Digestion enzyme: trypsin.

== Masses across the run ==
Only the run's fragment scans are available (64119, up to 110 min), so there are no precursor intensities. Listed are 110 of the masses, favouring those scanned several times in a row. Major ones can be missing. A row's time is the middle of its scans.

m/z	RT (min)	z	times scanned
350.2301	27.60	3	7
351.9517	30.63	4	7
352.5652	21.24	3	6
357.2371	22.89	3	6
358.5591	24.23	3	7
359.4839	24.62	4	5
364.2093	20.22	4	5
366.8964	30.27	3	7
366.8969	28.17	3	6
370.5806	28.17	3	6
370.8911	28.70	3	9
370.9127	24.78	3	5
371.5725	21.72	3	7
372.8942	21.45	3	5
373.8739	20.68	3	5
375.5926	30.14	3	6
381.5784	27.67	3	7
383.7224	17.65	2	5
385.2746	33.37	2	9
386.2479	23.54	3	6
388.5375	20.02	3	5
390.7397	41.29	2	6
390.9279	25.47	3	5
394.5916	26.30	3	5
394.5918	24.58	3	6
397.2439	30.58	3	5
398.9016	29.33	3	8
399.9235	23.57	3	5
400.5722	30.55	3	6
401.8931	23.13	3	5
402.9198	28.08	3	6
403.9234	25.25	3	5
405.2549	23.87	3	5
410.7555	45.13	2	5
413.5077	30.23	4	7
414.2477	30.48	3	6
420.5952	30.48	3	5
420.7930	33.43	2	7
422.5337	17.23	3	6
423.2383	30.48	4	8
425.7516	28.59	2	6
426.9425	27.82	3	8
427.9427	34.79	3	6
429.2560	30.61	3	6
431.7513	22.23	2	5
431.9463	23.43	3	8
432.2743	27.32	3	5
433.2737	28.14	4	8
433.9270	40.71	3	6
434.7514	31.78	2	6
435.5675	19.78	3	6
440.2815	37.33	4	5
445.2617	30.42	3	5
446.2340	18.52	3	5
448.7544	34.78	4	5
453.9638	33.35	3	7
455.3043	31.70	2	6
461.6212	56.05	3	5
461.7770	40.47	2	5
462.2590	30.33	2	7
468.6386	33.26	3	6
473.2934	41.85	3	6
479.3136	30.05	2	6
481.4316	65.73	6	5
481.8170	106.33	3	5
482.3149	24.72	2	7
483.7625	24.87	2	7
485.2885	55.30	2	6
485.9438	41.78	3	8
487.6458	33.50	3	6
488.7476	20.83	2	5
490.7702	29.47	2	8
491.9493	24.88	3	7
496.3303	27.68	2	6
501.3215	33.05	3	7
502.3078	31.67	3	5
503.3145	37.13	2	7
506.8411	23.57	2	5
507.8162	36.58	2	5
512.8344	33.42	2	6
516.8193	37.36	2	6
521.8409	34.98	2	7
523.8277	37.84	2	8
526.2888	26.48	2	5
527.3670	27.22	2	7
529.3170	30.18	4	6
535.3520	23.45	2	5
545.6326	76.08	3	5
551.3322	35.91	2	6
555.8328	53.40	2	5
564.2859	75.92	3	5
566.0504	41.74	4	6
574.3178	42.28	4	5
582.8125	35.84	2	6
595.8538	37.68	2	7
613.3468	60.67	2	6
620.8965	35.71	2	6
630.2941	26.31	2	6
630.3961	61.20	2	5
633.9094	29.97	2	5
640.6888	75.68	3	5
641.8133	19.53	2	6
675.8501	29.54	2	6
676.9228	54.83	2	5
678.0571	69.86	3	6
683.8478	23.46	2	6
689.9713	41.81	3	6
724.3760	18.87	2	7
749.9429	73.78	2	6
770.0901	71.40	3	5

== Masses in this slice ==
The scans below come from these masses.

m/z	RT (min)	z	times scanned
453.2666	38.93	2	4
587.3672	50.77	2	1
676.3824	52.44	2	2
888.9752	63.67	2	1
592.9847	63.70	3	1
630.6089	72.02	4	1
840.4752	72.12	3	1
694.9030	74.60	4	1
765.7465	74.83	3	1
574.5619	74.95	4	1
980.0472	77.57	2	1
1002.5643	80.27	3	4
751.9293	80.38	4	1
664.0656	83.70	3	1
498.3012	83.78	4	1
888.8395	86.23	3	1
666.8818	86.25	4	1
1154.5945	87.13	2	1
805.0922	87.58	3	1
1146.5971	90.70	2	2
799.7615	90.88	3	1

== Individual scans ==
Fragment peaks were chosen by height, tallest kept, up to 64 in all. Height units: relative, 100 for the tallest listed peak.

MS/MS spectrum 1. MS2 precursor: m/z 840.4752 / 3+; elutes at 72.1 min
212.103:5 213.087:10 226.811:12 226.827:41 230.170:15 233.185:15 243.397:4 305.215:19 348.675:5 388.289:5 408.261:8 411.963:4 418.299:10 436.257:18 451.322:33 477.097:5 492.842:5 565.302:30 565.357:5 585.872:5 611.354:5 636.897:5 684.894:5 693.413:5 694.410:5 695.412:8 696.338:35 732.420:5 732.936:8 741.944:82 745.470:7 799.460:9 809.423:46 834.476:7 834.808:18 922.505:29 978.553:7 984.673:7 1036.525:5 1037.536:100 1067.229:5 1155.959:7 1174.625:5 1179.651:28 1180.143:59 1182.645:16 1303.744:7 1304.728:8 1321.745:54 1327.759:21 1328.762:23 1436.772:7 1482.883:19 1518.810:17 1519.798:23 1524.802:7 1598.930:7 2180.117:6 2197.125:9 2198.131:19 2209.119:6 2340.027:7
Ion assignments:
451.322 y1
984.673 y3
492.842 y3++
585.872 y5++
693.413 y7++
1482.883 y8
741.944 y8++
799.460 y9++
436.257 b1
565.302 b2
696.338 b3
809.423 b4
922.505 b5
1037.536 b6
732.936 y8-H2O++
408.261 a1
834.476 prec-H2O+++
834.808 prec-NH3+++
212.103 internal PN
213.087 internal DP
305.215 cleaved tag
Top hit: [+304.2071]-MEMLIDPNTGETK[+304.2071]K[+304.2071], 99%

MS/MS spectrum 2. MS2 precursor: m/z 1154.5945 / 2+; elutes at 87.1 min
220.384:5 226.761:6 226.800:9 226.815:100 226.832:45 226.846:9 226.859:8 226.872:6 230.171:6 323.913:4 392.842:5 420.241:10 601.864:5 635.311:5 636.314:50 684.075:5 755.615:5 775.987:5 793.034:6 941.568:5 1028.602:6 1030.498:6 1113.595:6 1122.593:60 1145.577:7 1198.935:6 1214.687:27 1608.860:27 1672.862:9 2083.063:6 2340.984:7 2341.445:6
Ion assignments:
941.568 y9
1028.602 y10
1214.687 y11
1672.862 y15
420.241 b1
636.314 b3
1608.860 y15-CH4SO
1030.498 b7-CH4SO
1122.593 prec-CH4SO++
1145.577 prec-H2O++
Top hit: [+304.2071]-DTDPM[+15.9949]VDWSGPLVVLTSR, 90%

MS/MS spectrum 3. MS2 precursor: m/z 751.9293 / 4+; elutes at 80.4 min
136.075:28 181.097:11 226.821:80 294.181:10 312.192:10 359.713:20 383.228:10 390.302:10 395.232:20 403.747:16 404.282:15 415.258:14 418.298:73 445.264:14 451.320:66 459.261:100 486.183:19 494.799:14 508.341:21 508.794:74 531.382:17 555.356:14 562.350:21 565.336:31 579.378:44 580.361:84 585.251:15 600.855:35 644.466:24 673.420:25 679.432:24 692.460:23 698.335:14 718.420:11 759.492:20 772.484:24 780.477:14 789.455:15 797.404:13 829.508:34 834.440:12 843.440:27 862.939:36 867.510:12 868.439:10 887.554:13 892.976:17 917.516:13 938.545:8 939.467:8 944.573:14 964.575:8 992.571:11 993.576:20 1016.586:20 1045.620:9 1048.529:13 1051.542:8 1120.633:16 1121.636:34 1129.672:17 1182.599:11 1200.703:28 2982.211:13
Ion assignments:
451.320 y1
580.361 y2
679.432 y3
780.477 y4
867.510 y5
938.545 y6
555.356 b2
718.420 b3
359.713 b3++
789.455 b4
395.232 b4++
917.516 b5
459.261 b5++
1016.586 b6
508.794 b6++
1129.672 b7
565.336 b7++
1200.703 b8
600.855 b8++
562.350 y2-H2O
834.440 b13-NH3++
136.075 imm. Y
Top hit: [+304.2071]-HIYAQVIAPNGSEVLVAASTVEK[+304.2071], 95%

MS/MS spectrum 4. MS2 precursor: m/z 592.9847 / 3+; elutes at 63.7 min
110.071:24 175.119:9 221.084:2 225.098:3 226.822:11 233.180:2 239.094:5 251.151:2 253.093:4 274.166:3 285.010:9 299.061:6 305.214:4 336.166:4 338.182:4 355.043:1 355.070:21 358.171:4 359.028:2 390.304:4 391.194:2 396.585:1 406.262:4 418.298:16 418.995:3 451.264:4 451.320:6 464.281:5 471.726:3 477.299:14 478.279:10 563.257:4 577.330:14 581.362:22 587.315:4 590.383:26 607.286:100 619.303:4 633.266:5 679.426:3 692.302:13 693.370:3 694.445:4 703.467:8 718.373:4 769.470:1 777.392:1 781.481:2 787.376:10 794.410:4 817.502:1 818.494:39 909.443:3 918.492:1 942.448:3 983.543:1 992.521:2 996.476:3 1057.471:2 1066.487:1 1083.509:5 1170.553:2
Ion assignments:
175.119 y1
338.182 y2
451.264 y3
693.370 y5
794.410 y6
909.443 y7
996.476 y8
1083.509 y9
418.298 b1
581.362 b2
694.445 b3
781.481 b4
983.543 b6
777.392 y6-NH3
1066.487 y9-NH3
390.304 a1
587.315 prec-NH3+++
305.214 cleaved tag
Top hit: [+304.2071]-IYISSDTNQIYR, 99%
Looks chimeric with: [+304.2071]-HK[+304.2071]VVDLGPTVVLDSER, 4+, precursor 593.85. Ions: y3 391.194, y5 619.303, y6 718.373, y8 918.492

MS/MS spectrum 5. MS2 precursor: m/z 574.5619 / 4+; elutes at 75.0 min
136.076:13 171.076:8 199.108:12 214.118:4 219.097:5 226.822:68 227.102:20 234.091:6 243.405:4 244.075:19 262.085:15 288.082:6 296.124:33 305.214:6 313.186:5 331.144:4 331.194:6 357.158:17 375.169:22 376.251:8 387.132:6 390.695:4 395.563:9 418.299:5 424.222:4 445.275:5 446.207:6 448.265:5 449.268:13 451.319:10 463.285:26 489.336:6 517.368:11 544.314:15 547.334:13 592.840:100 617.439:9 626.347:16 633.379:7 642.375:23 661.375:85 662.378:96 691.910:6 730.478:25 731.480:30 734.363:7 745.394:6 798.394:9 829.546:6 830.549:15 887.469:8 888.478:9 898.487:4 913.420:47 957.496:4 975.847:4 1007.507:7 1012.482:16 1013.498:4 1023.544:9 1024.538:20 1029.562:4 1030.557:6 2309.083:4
Ion assignments:
451.319 y1
544.314 y6++
592.840 y7++
395.563 y7+++
642.375 y8++
691.910 y9++
376.251 b1
463.285 b2
626.347 b3
798.394 b5
913.420 b6
1012.482 b7
445.275 b2-H2O
288.082 internal GDD
734.363 internal PAFRFD
136.076 imm. Y
305.214 cleaved tag
Top hit: [+304.2071]-ASYGDDVVPAFRFDK[+304.2071], 99%

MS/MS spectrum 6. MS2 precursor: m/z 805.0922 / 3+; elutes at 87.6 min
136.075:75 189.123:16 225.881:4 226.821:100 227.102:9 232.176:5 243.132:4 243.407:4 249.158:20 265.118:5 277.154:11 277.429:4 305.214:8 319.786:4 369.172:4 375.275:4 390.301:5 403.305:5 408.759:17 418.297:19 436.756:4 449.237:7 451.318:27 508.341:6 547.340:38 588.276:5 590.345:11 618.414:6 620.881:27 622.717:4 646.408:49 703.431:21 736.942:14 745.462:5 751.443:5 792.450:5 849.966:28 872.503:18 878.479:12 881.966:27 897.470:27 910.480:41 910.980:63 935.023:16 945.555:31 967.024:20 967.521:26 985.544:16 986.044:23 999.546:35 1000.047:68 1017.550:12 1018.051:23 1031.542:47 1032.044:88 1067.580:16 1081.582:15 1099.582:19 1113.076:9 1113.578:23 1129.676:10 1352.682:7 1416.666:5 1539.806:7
Ion assignments:
189.123 y2
418.297 b1
547.340 b2
646.408 b3
872.503 b5
620.881 b8++
881.966 b12++
910.480 b13++
967.024 b14++
1031.542 b15++
1113.076 b16++
390.301 a1
618.414 a3
136.075 imm. Y
305.214 cleaved tag
910.980 b13++ M+1
967.521 b14++ M+1
1032.044 b15++ M+1
Top hit: [+304.2071]-IEVPEVLRPYM[+15.9949]N[+0.9840]GLEYIG, 80%; else [+304.2071]-IEVPEVLRP[+15.9949]YMN[+0.9840]GLEYIG, 10%

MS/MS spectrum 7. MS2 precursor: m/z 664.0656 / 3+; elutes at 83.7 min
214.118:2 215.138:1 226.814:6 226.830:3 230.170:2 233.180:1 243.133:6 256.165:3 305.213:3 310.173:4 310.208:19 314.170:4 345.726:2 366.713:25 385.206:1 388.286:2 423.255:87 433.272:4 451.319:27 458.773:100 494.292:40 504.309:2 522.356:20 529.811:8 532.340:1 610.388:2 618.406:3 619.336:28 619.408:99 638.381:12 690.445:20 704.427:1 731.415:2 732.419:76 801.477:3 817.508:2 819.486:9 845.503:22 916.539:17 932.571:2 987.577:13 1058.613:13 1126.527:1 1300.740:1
Ion assignments:
451.319 y1
522.356 y2
619.408 y3
310.208 y3++
690.445 y4
345.726 y4++
819.486 y5
932.571 y6
433.272 b1
504.309 b2
619.336 b3
732.419 b4
845.503 b5
916.539 b6
987.577 b7
1058.613 b8
1300.740 b10
801.477 y5-H2O
704.427 a4
817.508 a5
214.118 internal AAA
215.138 internal LE-CO
243.133 internal LE
256.165 internal LAA
314.170 internal ALE
385.206 internal AALE
305.213 cleaved tag
Top hit: [+304.2071]-QADLLAAALEAPAK[+304.2071], 99%

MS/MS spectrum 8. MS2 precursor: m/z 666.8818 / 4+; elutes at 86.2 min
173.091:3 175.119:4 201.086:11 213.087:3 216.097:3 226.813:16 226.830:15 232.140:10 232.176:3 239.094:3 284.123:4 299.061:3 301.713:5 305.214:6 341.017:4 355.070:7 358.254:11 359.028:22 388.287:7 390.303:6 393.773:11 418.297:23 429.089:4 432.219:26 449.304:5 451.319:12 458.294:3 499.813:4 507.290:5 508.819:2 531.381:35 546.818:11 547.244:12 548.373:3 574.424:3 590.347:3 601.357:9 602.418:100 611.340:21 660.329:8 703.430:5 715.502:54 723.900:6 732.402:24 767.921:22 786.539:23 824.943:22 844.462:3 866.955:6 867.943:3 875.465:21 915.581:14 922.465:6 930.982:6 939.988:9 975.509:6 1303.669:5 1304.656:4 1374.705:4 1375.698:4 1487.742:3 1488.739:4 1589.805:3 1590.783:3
Ion assignments:
175.119 y1
232.140 y2
432.219 y4
547.244 y5
660.329 y6
546.818 y7++
611.340 y8++
732.402 y10++
767.921 y11++
824.943 y12++
875.465 y13++
939.988 y14++
975.509 y15++
418.297 b1
531.381 b2
602.418 b3
715.502 b4
786.539 b5
915.581 b6
866.955 y13-NH3++
930.982 y14-H2O++
390.303 a1
574.424 a3
173.091 internal AE-CO
201.086 internal AE
216.097 internal TN
305.214 cleaved tag
Top hit: [+304.2071]-ILALAETNAELEK[+304.2071]LDAEGR, 99%

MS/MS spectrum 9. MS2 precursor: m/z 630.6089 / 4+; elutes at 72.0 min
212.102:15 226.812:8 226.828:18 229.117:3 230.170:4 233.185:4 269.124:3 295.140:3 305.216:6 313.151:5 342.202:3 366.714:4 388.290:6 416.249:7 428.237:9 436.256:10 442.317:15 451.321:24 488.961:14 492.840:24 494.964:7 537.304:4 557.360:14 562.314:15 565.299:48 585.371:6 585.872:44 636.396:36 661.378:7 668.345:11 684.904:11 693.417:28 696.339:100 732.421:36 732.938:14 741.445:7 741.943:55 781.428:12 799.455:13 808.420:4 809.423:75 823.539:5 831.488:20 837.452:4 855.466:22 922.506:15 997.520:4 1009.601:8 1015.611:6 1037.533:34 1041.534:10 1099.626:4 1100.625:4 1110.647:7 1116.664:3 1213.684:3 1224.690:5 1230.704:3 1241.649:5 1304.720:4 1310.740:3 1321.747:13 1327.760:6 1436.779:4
Same neutral mass as scan 1, at another charge and at about the same time. Recurring here: that scan's b5, b6, y1, y3++, y5++, y7++, y8++ and y9++.
Ion assignments:
451.321 y1
442.317 y2++
492.840 y3++
557.360 y4++
585.872 y5++
636.396 y6++
693.417 y7++
741.943 y8++
494.964 y8+++
799.455 y9++
436.256 b1
565.299 b2
696.339 b3
809.423 b4
922.506 b5
1037.533 b6
684.904 y7-NH3++
732.938 y8-H2O++
537.304 a2
668.345 a3
781.428 a4
212.102 internal PN
229.117 internal ID
295.140 internal PNT-H2O
313.151 internal PNT
342.202 internal LID
305.216 cleaved tag
Top hit: [+304.2071]-MEMLIDPNTGETK[+304.2071]K[+304.2071], 99%

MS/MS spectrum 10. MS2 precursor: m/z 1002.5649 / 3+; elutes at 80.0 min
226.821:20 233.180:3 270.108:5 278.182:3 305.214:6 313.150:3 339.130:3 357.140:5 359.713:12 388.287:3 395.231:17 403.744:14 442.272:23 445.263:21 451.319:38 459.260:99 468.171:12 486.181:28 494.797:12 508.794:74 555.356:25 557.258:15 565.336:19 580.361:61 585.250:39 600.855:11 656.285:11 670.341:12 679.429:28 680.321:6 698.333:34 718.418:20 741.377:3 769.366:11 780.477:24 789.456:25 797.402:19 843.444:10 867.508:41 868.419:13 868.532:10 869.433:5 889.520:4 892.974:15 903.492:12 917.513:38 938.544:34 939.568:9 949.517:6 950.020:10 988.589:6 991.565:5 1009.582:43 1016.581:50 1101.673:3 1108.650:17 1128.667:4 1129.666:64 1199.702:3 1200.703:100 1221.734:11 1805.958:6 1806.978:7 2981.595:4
Relative to scan 3, the neutral mass is about 0.98 Da heavier. Shared peaks include scan 3's b8, b8++, y1, y2, y3, y4, y5 and y6.
Ion assignments:
451.319 y1
580.361 y2
679.429 y3
780.477 y4
867.508 y5
938.544 y6
1009.582 y7
1108.650 y8
1221.734 y9
903.492 y15++
442.272 b1
555.356 b2
278.182 b2++
718.418 b3
359.713 b3++
789.456 b4
395.231 b4++
917.513 b5
459.260 b5++
1016.581 b6
508.794 b6++
1129.666 b7
565.336 b7++
1200.703 b8
600.855 b8++
843.444 b13++
892.974 b14++
949.517 b15++
991.565 y7-H2O
889.520 a5
988.589 a6
1101.673 a7
270.108 internal PN[+0.9840]G
357.140 internal PN[+0.9840]GS
486.181 internal PN[+0.9840]GSE
585.250 internal PN[+0.9840]GSEV
305.214 cleaved tag
950.020 b15++ M+1
Top hit: [+304.2071]-HIYAQVIAPN[+0.9840]GSEVLVAASTVEK[+304.2071], 90%

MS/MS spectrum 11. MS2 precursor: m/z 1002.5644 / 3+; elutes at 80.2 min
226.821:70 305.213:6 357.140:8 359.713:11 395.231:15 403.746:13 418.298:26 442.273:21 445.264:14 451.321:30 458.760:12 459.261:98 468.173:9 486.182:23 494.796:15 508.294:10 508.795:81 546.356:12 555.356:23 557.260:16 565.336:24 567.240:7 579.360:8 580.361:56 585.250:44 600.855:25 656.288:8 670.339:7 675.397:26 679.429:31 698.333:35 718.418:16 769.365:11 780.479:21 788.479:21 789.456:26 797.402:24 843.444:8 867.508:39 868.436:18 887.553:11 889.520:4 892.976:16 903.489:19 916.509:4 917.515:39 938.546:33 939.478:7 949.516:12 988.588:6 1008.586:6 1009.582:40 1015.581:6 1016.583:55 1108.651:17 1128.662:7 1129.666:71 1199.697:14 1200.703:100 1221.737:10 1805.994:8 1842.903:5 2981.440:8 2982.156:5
Same precursor as scan 10 and at about the same time. Recurring here: that scan's y3, y4, y5, y6, y7, y8, y9 and y15++.
Ion assignments:
451.321 y1
580.361 y2
679.429 y3
780.479 y4
867.508 y5
938.546 y6
1009.582 y7
1108.651 y8
1221.737 y9
903.489 y15++
442.273 b1
555.356 b2
718.418 b3
359.713 b3++
789.456 b4
395.231 b4++
917.515 b5
459.261 b5++
1016.583 b6
508.795 b6++
1129.666 b7
565.336 b7++
1200.703 b8
600.855 b8++
843.444 b13++
892.976 b14++
949.516 b15++
889.520 a5
988.588 a6
357.140 internal PN[+0.9840]GS
486.182 internal PN[+0.9840]GSE
585.250 internal PN[+0.9840]GSEV
305.213 cleaved tag
Top hit: [+304.2071]-HIYAQVIAPN[+0.9840]GSEVLVAASTVEK[+304.2071], 90%

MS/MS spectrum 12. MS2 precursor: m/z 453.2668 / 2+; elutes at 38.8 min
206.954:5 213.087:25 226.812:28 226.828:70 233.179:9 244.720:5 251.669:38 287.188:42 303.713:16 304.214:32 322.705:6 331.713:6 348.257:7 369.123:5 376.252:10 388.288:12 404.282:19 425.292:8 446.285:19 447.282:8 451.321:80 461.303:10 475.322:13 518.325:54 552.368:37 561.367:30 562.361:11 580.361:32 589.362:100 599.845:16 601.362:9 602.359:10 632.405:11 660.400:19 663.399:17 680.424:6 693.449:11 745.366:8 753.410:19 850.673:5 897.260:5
Ion assignments: none made
Top hit: not identified

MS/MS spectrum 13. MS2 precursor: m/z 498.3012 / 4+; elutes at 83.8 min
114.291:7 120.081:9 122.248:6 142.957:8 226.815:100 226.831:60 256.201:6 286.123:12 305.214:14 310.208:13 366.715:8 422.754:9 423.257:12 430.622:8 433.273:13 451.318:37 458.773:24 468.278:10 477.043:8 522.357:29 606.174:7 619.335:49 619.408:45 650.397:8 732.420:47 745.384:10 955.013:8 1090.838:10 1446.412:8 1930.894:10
Same neutral mass as scan 7, at another charge and at about the same time. The peaks in common include scan 7's b1, b3, b4, y1, y2, y3 and y3++.
Ion assignments:
451.318 y1
522.357 y2
619.408 y3
310.208 y3++
433.273 b1
619.335 b3
732.420 b4
305.214 cleaved tag
Top hit: [+304.2071]-QADLLAAALEAPAK[+304.2071], 90%

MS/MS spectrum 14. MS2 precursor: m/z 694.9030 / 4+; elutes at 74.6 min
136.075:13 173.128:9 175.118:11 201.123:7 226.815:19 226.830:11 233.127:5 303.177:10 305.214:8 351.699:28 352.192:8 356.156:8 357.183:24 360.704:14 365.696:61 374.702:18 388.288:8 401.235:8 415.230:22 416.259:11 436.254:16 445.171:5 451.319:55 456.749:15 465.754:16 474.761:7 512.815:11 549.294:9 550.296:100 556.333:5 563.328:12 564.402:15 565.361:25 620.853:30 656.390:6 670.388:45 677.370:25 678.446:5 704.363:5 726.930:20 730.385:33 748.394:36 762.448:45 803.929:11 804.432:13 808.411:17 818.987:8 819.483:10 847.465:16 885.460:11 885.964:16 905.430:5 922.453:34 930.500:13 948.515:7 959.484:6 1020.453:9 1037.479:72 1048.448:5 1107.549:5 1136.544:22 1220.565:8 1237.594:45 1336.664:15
Ion assignments:
451.319 y1
565.361 y2
678.446 y3
512.815 b4++
556.333 b5++
620.853 b6++
670.388 b7++
726.930 b8++
762.448 b9++
818.987 b10++
136.075 imm. Y
305.214 cleaved tag
819.483 b10++ M+1
Top hit: [+304.2071]-ATK[+304.2071]DSEVIALPYDSLNK[+304.2071], 99%
Looks chimeric with: [+304.2071]-MNPTVTVDNMNFIQR, 3+, precursor 695.36. Ions: y1 175.118, y2 303.177, y3 416.259, b2 550.296, y4 563.328, y5 677.370, b4 748.394, y6 808.411, b5 847.465, y7 922.453, b6 948.515, y8 1037.479, y9 1136.544, y10 1237.594, y11 1336.664

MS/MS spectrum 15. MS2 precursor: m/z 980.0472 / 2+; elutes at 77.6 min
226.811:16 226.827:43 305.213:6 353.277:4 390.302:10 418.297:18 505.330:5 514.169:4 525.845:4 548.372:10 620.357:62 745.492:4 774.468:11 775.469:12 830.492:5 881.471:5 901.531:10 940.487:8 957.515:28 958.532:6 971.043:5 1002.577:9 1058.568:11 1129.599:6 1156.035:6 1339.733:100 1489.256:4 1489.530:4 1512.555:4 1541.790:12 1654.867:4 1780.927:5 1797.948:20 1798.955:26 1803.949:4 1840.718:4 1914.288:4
Ion assignments:
957.515 y9
1058.568 y10
1129.599 y11
1339.733 y13
1541.790 y15
418.297 b1
505.330 b2
620.357 b3
830.492 b5
901.531 b6
1002.577 b7
940.487 y9-NH3
390.302 a1
971.043 prec-H2O++
305.213 cleaved tag
Top hit: [+304.2071]-LSDPLATPPLASGPYR, 90%

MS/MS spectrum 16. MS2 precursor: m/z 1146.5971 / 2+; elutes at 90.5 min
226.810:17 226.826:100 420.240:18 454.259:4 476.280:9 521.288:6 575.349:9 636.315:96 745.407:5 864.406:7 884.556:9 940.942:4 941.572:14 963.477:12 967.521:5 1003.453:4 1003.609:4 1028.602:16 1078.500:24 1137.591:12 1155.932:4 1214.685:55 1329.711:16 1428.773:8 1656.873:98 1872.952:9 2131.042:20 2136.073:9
Relative to scan 2, this peptide measures about 15.99 Da lighter. The peaks in common include that scan's b1, b3, y9, y10 and y11. Moved by the same mass: scan 2's y15 to 1656.873.
Ion assignments:
476.280 y4
575.349 y5
884.556 y8
941.572 y9
1028.602 y10
1214.685 y11
1329.711 y12
1428.773 y13
1656.873 y15
1872.952 y17
420.240 b1
521.288 b2
636.315 b3
864.406 b5
963.477 b6
1078.500 b7
1137.591 prec-H2O++
Top hit: [+304.2071]-DTDPMVDWSGPLVVLTSR, 99%

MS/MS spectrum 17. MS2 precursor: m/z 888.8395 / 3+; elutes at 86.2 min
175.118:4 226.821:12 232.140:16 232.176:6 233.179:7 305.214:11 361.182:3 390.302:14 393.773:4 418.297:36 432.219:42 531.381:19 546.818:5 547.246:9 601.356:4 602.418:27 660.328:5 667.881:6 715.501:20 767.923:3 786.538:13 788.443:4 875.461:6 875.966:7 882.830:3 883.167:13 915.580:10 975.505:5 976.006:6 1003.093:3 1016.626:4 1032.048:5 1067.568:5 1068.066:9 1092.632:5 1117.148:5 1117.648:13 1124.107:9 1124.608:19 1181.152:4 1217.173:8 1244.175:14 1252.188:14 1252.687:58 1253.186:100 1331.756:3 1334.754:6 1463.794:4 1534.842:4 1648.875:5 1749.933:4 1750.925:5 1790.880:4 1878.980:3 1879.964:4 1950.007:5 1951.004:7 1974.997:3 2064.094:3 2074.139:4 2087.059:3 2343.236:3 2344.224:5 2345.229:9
Same neutral mass as scan 8, in a different charge state and at about the same time. Recurring here: scan 8's y2, y4, y5, y6, y7++, y11++, y13++ and y15++.
Ion assignments:
175.118 y1
232.140 y2
361.182 y3
432.219 y4
547.246 y5
660.328 y6
1092.632 y7
546.818 y7++
1334.754 y9
667.881 y9++
1463.794 y10
1534.842 y11
767.923 y11++
1648.875 y12
1749.933 y13
875.461 y13++
1878.980 y14
1950.007 y15
975.505 y15++
1032.048 y16++
1067.568 y17++
1124.107 y18++
418.297 b1
531.381 b2
602.418 b3
715.501 b4
786.538 b5
915.580 b6
1016.626 b7
1003.093 b13++
1117.148 b15++
390.302 a1
882.830 prec-H2O+++
883.167 prec-NH3+++
305.214 cleaved tag
875.966 y13++ M+1
976.006 y15++ M+1
1068.066 y17++ M+1
1117.648 b15++ M+1
1124.608 y18++ M+1
1750.925 y13 M+1
1951.004 y15 M+1
Top hit: [+304.2071]-ILALAETNAELEK[+304.2071]LDAEGR, 99%

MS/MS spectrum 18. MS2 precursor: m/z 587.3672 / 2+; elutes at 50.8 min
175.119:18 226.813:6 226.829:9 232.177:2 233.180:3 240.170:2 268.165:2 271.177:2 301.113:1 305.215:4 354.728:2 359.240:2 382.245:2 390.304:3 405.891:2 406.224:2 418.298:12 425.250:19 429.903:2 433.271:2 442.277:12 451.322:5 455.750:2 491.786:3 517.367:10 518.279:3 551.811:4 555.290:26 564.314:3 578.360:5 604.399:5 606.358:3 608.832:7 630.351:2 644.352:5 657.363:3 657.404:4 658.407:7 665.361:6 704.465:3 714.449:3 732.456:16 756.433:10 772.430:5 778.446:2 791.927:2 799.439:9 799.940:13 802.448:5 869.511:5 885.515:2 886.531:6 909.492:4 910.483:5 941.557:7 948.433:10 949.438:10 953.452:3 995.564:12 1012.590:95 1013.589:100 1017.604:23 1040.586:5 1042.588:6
Ion assignments:
175.119 y1
442.277 y4
657.363 y6
756.433 y7
418.298 b1
517.367 b2
604.399 b3
732.456 b4
886.531 b6
271.177 y2-NH3
425.250 y4-NH3
714.449 b4-H2O
869.511 b6-NH3
390.304 a1
704.465 a4
578.360 prec-H2O++
268.165 internal PGI
305.215 cleaved tag
Top hit: [+304.2071]-LVSQPGIR, 99%
Looks chimeric with: [+304.2071]-RQFIHDNALLAR, 3+, precursor 586.67. Ions: y3 359.240, y6 657.404, y7 772.430, y8 909.492

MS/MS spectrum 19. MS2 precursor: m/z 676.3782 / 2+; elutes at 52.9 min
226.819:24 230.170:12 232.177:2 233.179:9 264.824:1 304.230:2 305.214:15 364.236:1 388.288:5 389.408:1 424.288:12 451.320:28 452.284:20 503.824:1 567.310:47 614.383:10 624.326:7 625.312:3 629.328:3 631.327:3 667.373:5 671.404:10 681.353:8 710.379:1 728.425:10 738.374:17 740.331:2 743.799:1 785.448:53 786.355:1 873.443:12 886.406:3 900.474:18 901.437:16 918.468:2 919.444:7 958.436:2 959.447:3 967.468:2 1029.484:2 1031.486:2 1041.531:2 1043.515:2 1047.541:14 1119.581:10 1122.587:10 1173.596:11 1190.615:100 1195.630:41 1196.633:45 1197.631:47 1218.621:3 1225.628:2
Ion assignments:
451.320 y1
614.383 y2
671.404 y3
728.425 y4
785.448 y5
900.474 y6
452.284 b1
567.310 b2
624.326 b3
681.353 b4
738.374 b5
901.437 b6
424.288 a1
710.379 a5
873.443 a6
667.373 prec-H2O++
305.214 cleaved tag
Top hit: [+304.2071]-FDGGGYK[+304.2071], 99%

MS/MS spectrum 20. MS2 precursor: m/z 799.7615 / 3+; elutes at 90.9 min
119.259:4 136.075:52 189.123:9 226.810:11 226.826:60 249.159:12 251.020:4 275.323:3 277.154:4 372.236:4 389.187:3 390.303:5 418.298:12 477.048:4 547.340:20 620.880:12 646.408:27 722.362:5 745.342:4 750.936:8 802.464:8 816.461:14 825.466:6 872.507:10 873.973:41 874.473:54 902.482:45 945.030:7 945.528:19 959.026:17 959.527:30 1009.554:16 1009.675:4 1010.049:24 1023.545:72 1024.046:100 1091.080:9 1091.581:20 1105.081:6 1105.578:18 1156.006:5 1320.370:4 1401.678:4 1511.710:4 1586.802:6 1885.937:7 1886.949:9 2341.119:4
Ion assignments:
189.123 y2
418.298 b1
547.340 b2
646.408 b3
872.507 b5
620.880 b8++
750.936 b10++
816.461 b11++
873.973 b12++
902.482 b13++
959.026 b14++
1023.545 b15++
1105.081 b16++
390.303 a1
249.159 internal YI-CO
277.154 internal YI
136.075 imm. Y
874.473 b12++ M+1
959.527 b14++ M+1
1024.046 b15++ M+1
Top hit: [+304.2071]-IEVPEVLRPYMN[+0.9840]GLEYIG, 99%

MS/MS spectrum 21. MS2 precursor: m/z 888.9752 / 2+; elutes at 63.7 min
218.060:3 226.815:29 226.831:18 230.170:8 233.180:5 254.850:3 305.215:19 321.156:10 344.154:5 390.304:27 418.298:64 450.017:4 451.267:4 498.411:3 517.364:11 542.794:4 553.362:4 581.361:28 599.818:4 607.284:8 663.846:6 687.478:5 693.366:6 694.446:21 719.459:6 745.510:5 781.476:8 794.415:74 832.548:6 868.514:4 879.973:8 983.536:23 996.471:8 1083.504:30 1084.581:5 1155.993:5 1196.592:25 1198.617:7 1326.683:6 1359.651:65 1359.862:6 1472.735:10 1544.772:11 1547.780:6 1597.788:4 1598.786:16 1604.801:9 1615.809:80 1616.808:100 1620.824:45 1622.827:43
Same neutral mass as scan 4, in a different charge state and at about the same time. The peaks in common include scan 4's b3, b4, b6, y3, y5, y6, y8 and y9.
Ion assignments:
451.267 y3
693.366 y5
794.415 y6
996.471 y8
1083.504 y9
1196.592 y10
1359.651 y11
418.298 b1
581.361 b2
694.446 b3
781.476 b4
868.514 b5
983.536 b6
1084.581 b7
1198.617 b8
1326.683 b9
321.156 y2-NH3
390.304 a1
553.362 a2
879.973 prec-H2O++
344.154 internal TNQ
305.215 cleaved tag
Top hit: [+304.2071]-IYISSDTNQIYR, 99%

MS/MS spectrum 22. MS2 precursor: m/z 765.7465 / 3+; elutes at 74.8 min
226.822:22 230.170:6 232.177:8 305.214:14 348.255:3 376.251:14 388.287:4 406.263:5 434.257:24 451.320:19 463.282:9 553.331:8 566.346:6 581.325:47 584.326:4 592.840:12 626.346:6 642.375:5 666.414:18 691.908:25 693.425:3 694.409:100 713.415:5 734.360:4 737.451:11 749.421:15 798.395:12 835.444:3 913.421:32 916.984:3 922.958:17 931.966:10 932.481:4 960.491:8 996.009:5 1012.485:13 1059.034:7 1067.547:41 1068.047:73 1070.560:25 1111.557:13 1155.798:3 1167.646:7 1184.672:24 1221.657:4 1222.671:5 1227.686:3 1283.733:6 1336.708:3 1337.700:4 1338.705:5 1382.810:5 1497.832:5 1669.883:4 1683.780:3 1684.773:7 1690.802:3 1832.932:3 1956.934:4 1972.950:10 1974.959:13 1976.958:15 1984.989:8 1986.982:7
The same neutral mass as scan 5, at another charge and at about the same time. Recurring here: scan 5's b3, b5, b6, b7, y1, y7++, y8++ and y9++.
Ion assignments:
451.320 y1
566.346 y2
713.415 y3
1184.672 y7
592.840 y7++
1283.733 y8
642.375 y8++
1382.810 y9
691.908 y9++
1497.832 y10
749.421 y10++
1669.883 y12
835.444 y12++
1832.932 y13
916.984 y13++
960.491 y14++
376.251 b1
463.282 b2
626.346 b3
798.395 b5
913.421 b6
1012.485 b7
1111.557 b8
922.958 b14++
1167.646 y7-NH3
584.326 y7-NH3++
348.255 a1
734.360 internal PAFRFD
305.214 cleaved tag
Top hit: [+304.2071]-ASYGDDVVPAFRFDK[+304.2071], 99%

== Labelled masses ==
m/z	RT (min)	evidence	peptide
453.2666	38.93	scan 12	unknown
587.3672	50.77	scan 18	[+304.2071]-LVSQPGIR
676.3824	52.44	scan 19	[+304.2071]-FDGGGYK[+304.2071]
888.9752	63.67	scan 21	[+304.2071]-IYISSDTNQIYR
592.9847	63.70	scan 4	[+304.2071]-IYISSDTNQIYR
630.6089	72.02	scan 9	[+304.2071]-MEMLIDPNTGETK[+304.2071]K[+304.2071]
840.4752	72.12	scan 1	[+304.2071]-MEMLIDPNTGETK[+304.2071]K[+304.2071]
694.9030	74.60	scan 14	[+304.2071]-ATK[+304.2071]DSEVIALPYDSLNK[+304.2071]
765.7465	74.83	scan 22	[+304.2071]-ASYGDDVVPAFRFDK[+304.2071]
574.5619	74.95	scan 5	[+304.2071]-ASYGDDVVPAFRFDK[+304.2071]
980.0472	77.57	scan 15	[+304.2071]-LSDPLATPPLASGPYR
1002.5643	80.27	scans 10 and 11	[+304.2071]-HIYAQVIAPN[+0.9840]GSEVLVAASTVEK[+304.2071]
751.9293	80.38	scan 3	[+304.2071]-HIYAQVIAPNGSEVLVAASTVEK[+304.2071]
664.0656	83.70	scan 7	[+304.2071]-QADLLAAALEAPAK[+304.2071]
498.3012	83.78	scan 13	[+304.2071]-QADLLAAALEAPAK[+304.2071]
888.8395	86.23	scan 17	[+304.2071]-ILALAETNAELEK[+304.2071]LDAEGR
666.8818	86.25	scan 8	[+304.2071]-ILALAETNAELEK[+304.2071]LDAEGR
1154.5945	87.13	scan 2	[+304.2071]-DTDPM[+15.9949]VDWSGPLVVLTSR
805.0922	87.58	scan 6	[+304.2071]-IEVPEVLRPYM[+15.9949]N[+0.9840]GLEYIG (site uncertain)
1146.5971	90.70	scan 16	[+304.2071]-DTDPMVDWSGPLVVLTSR
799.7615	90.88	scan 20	[+304.2071]-IEVPEVLRPYMN[+0.9840]GLEYIG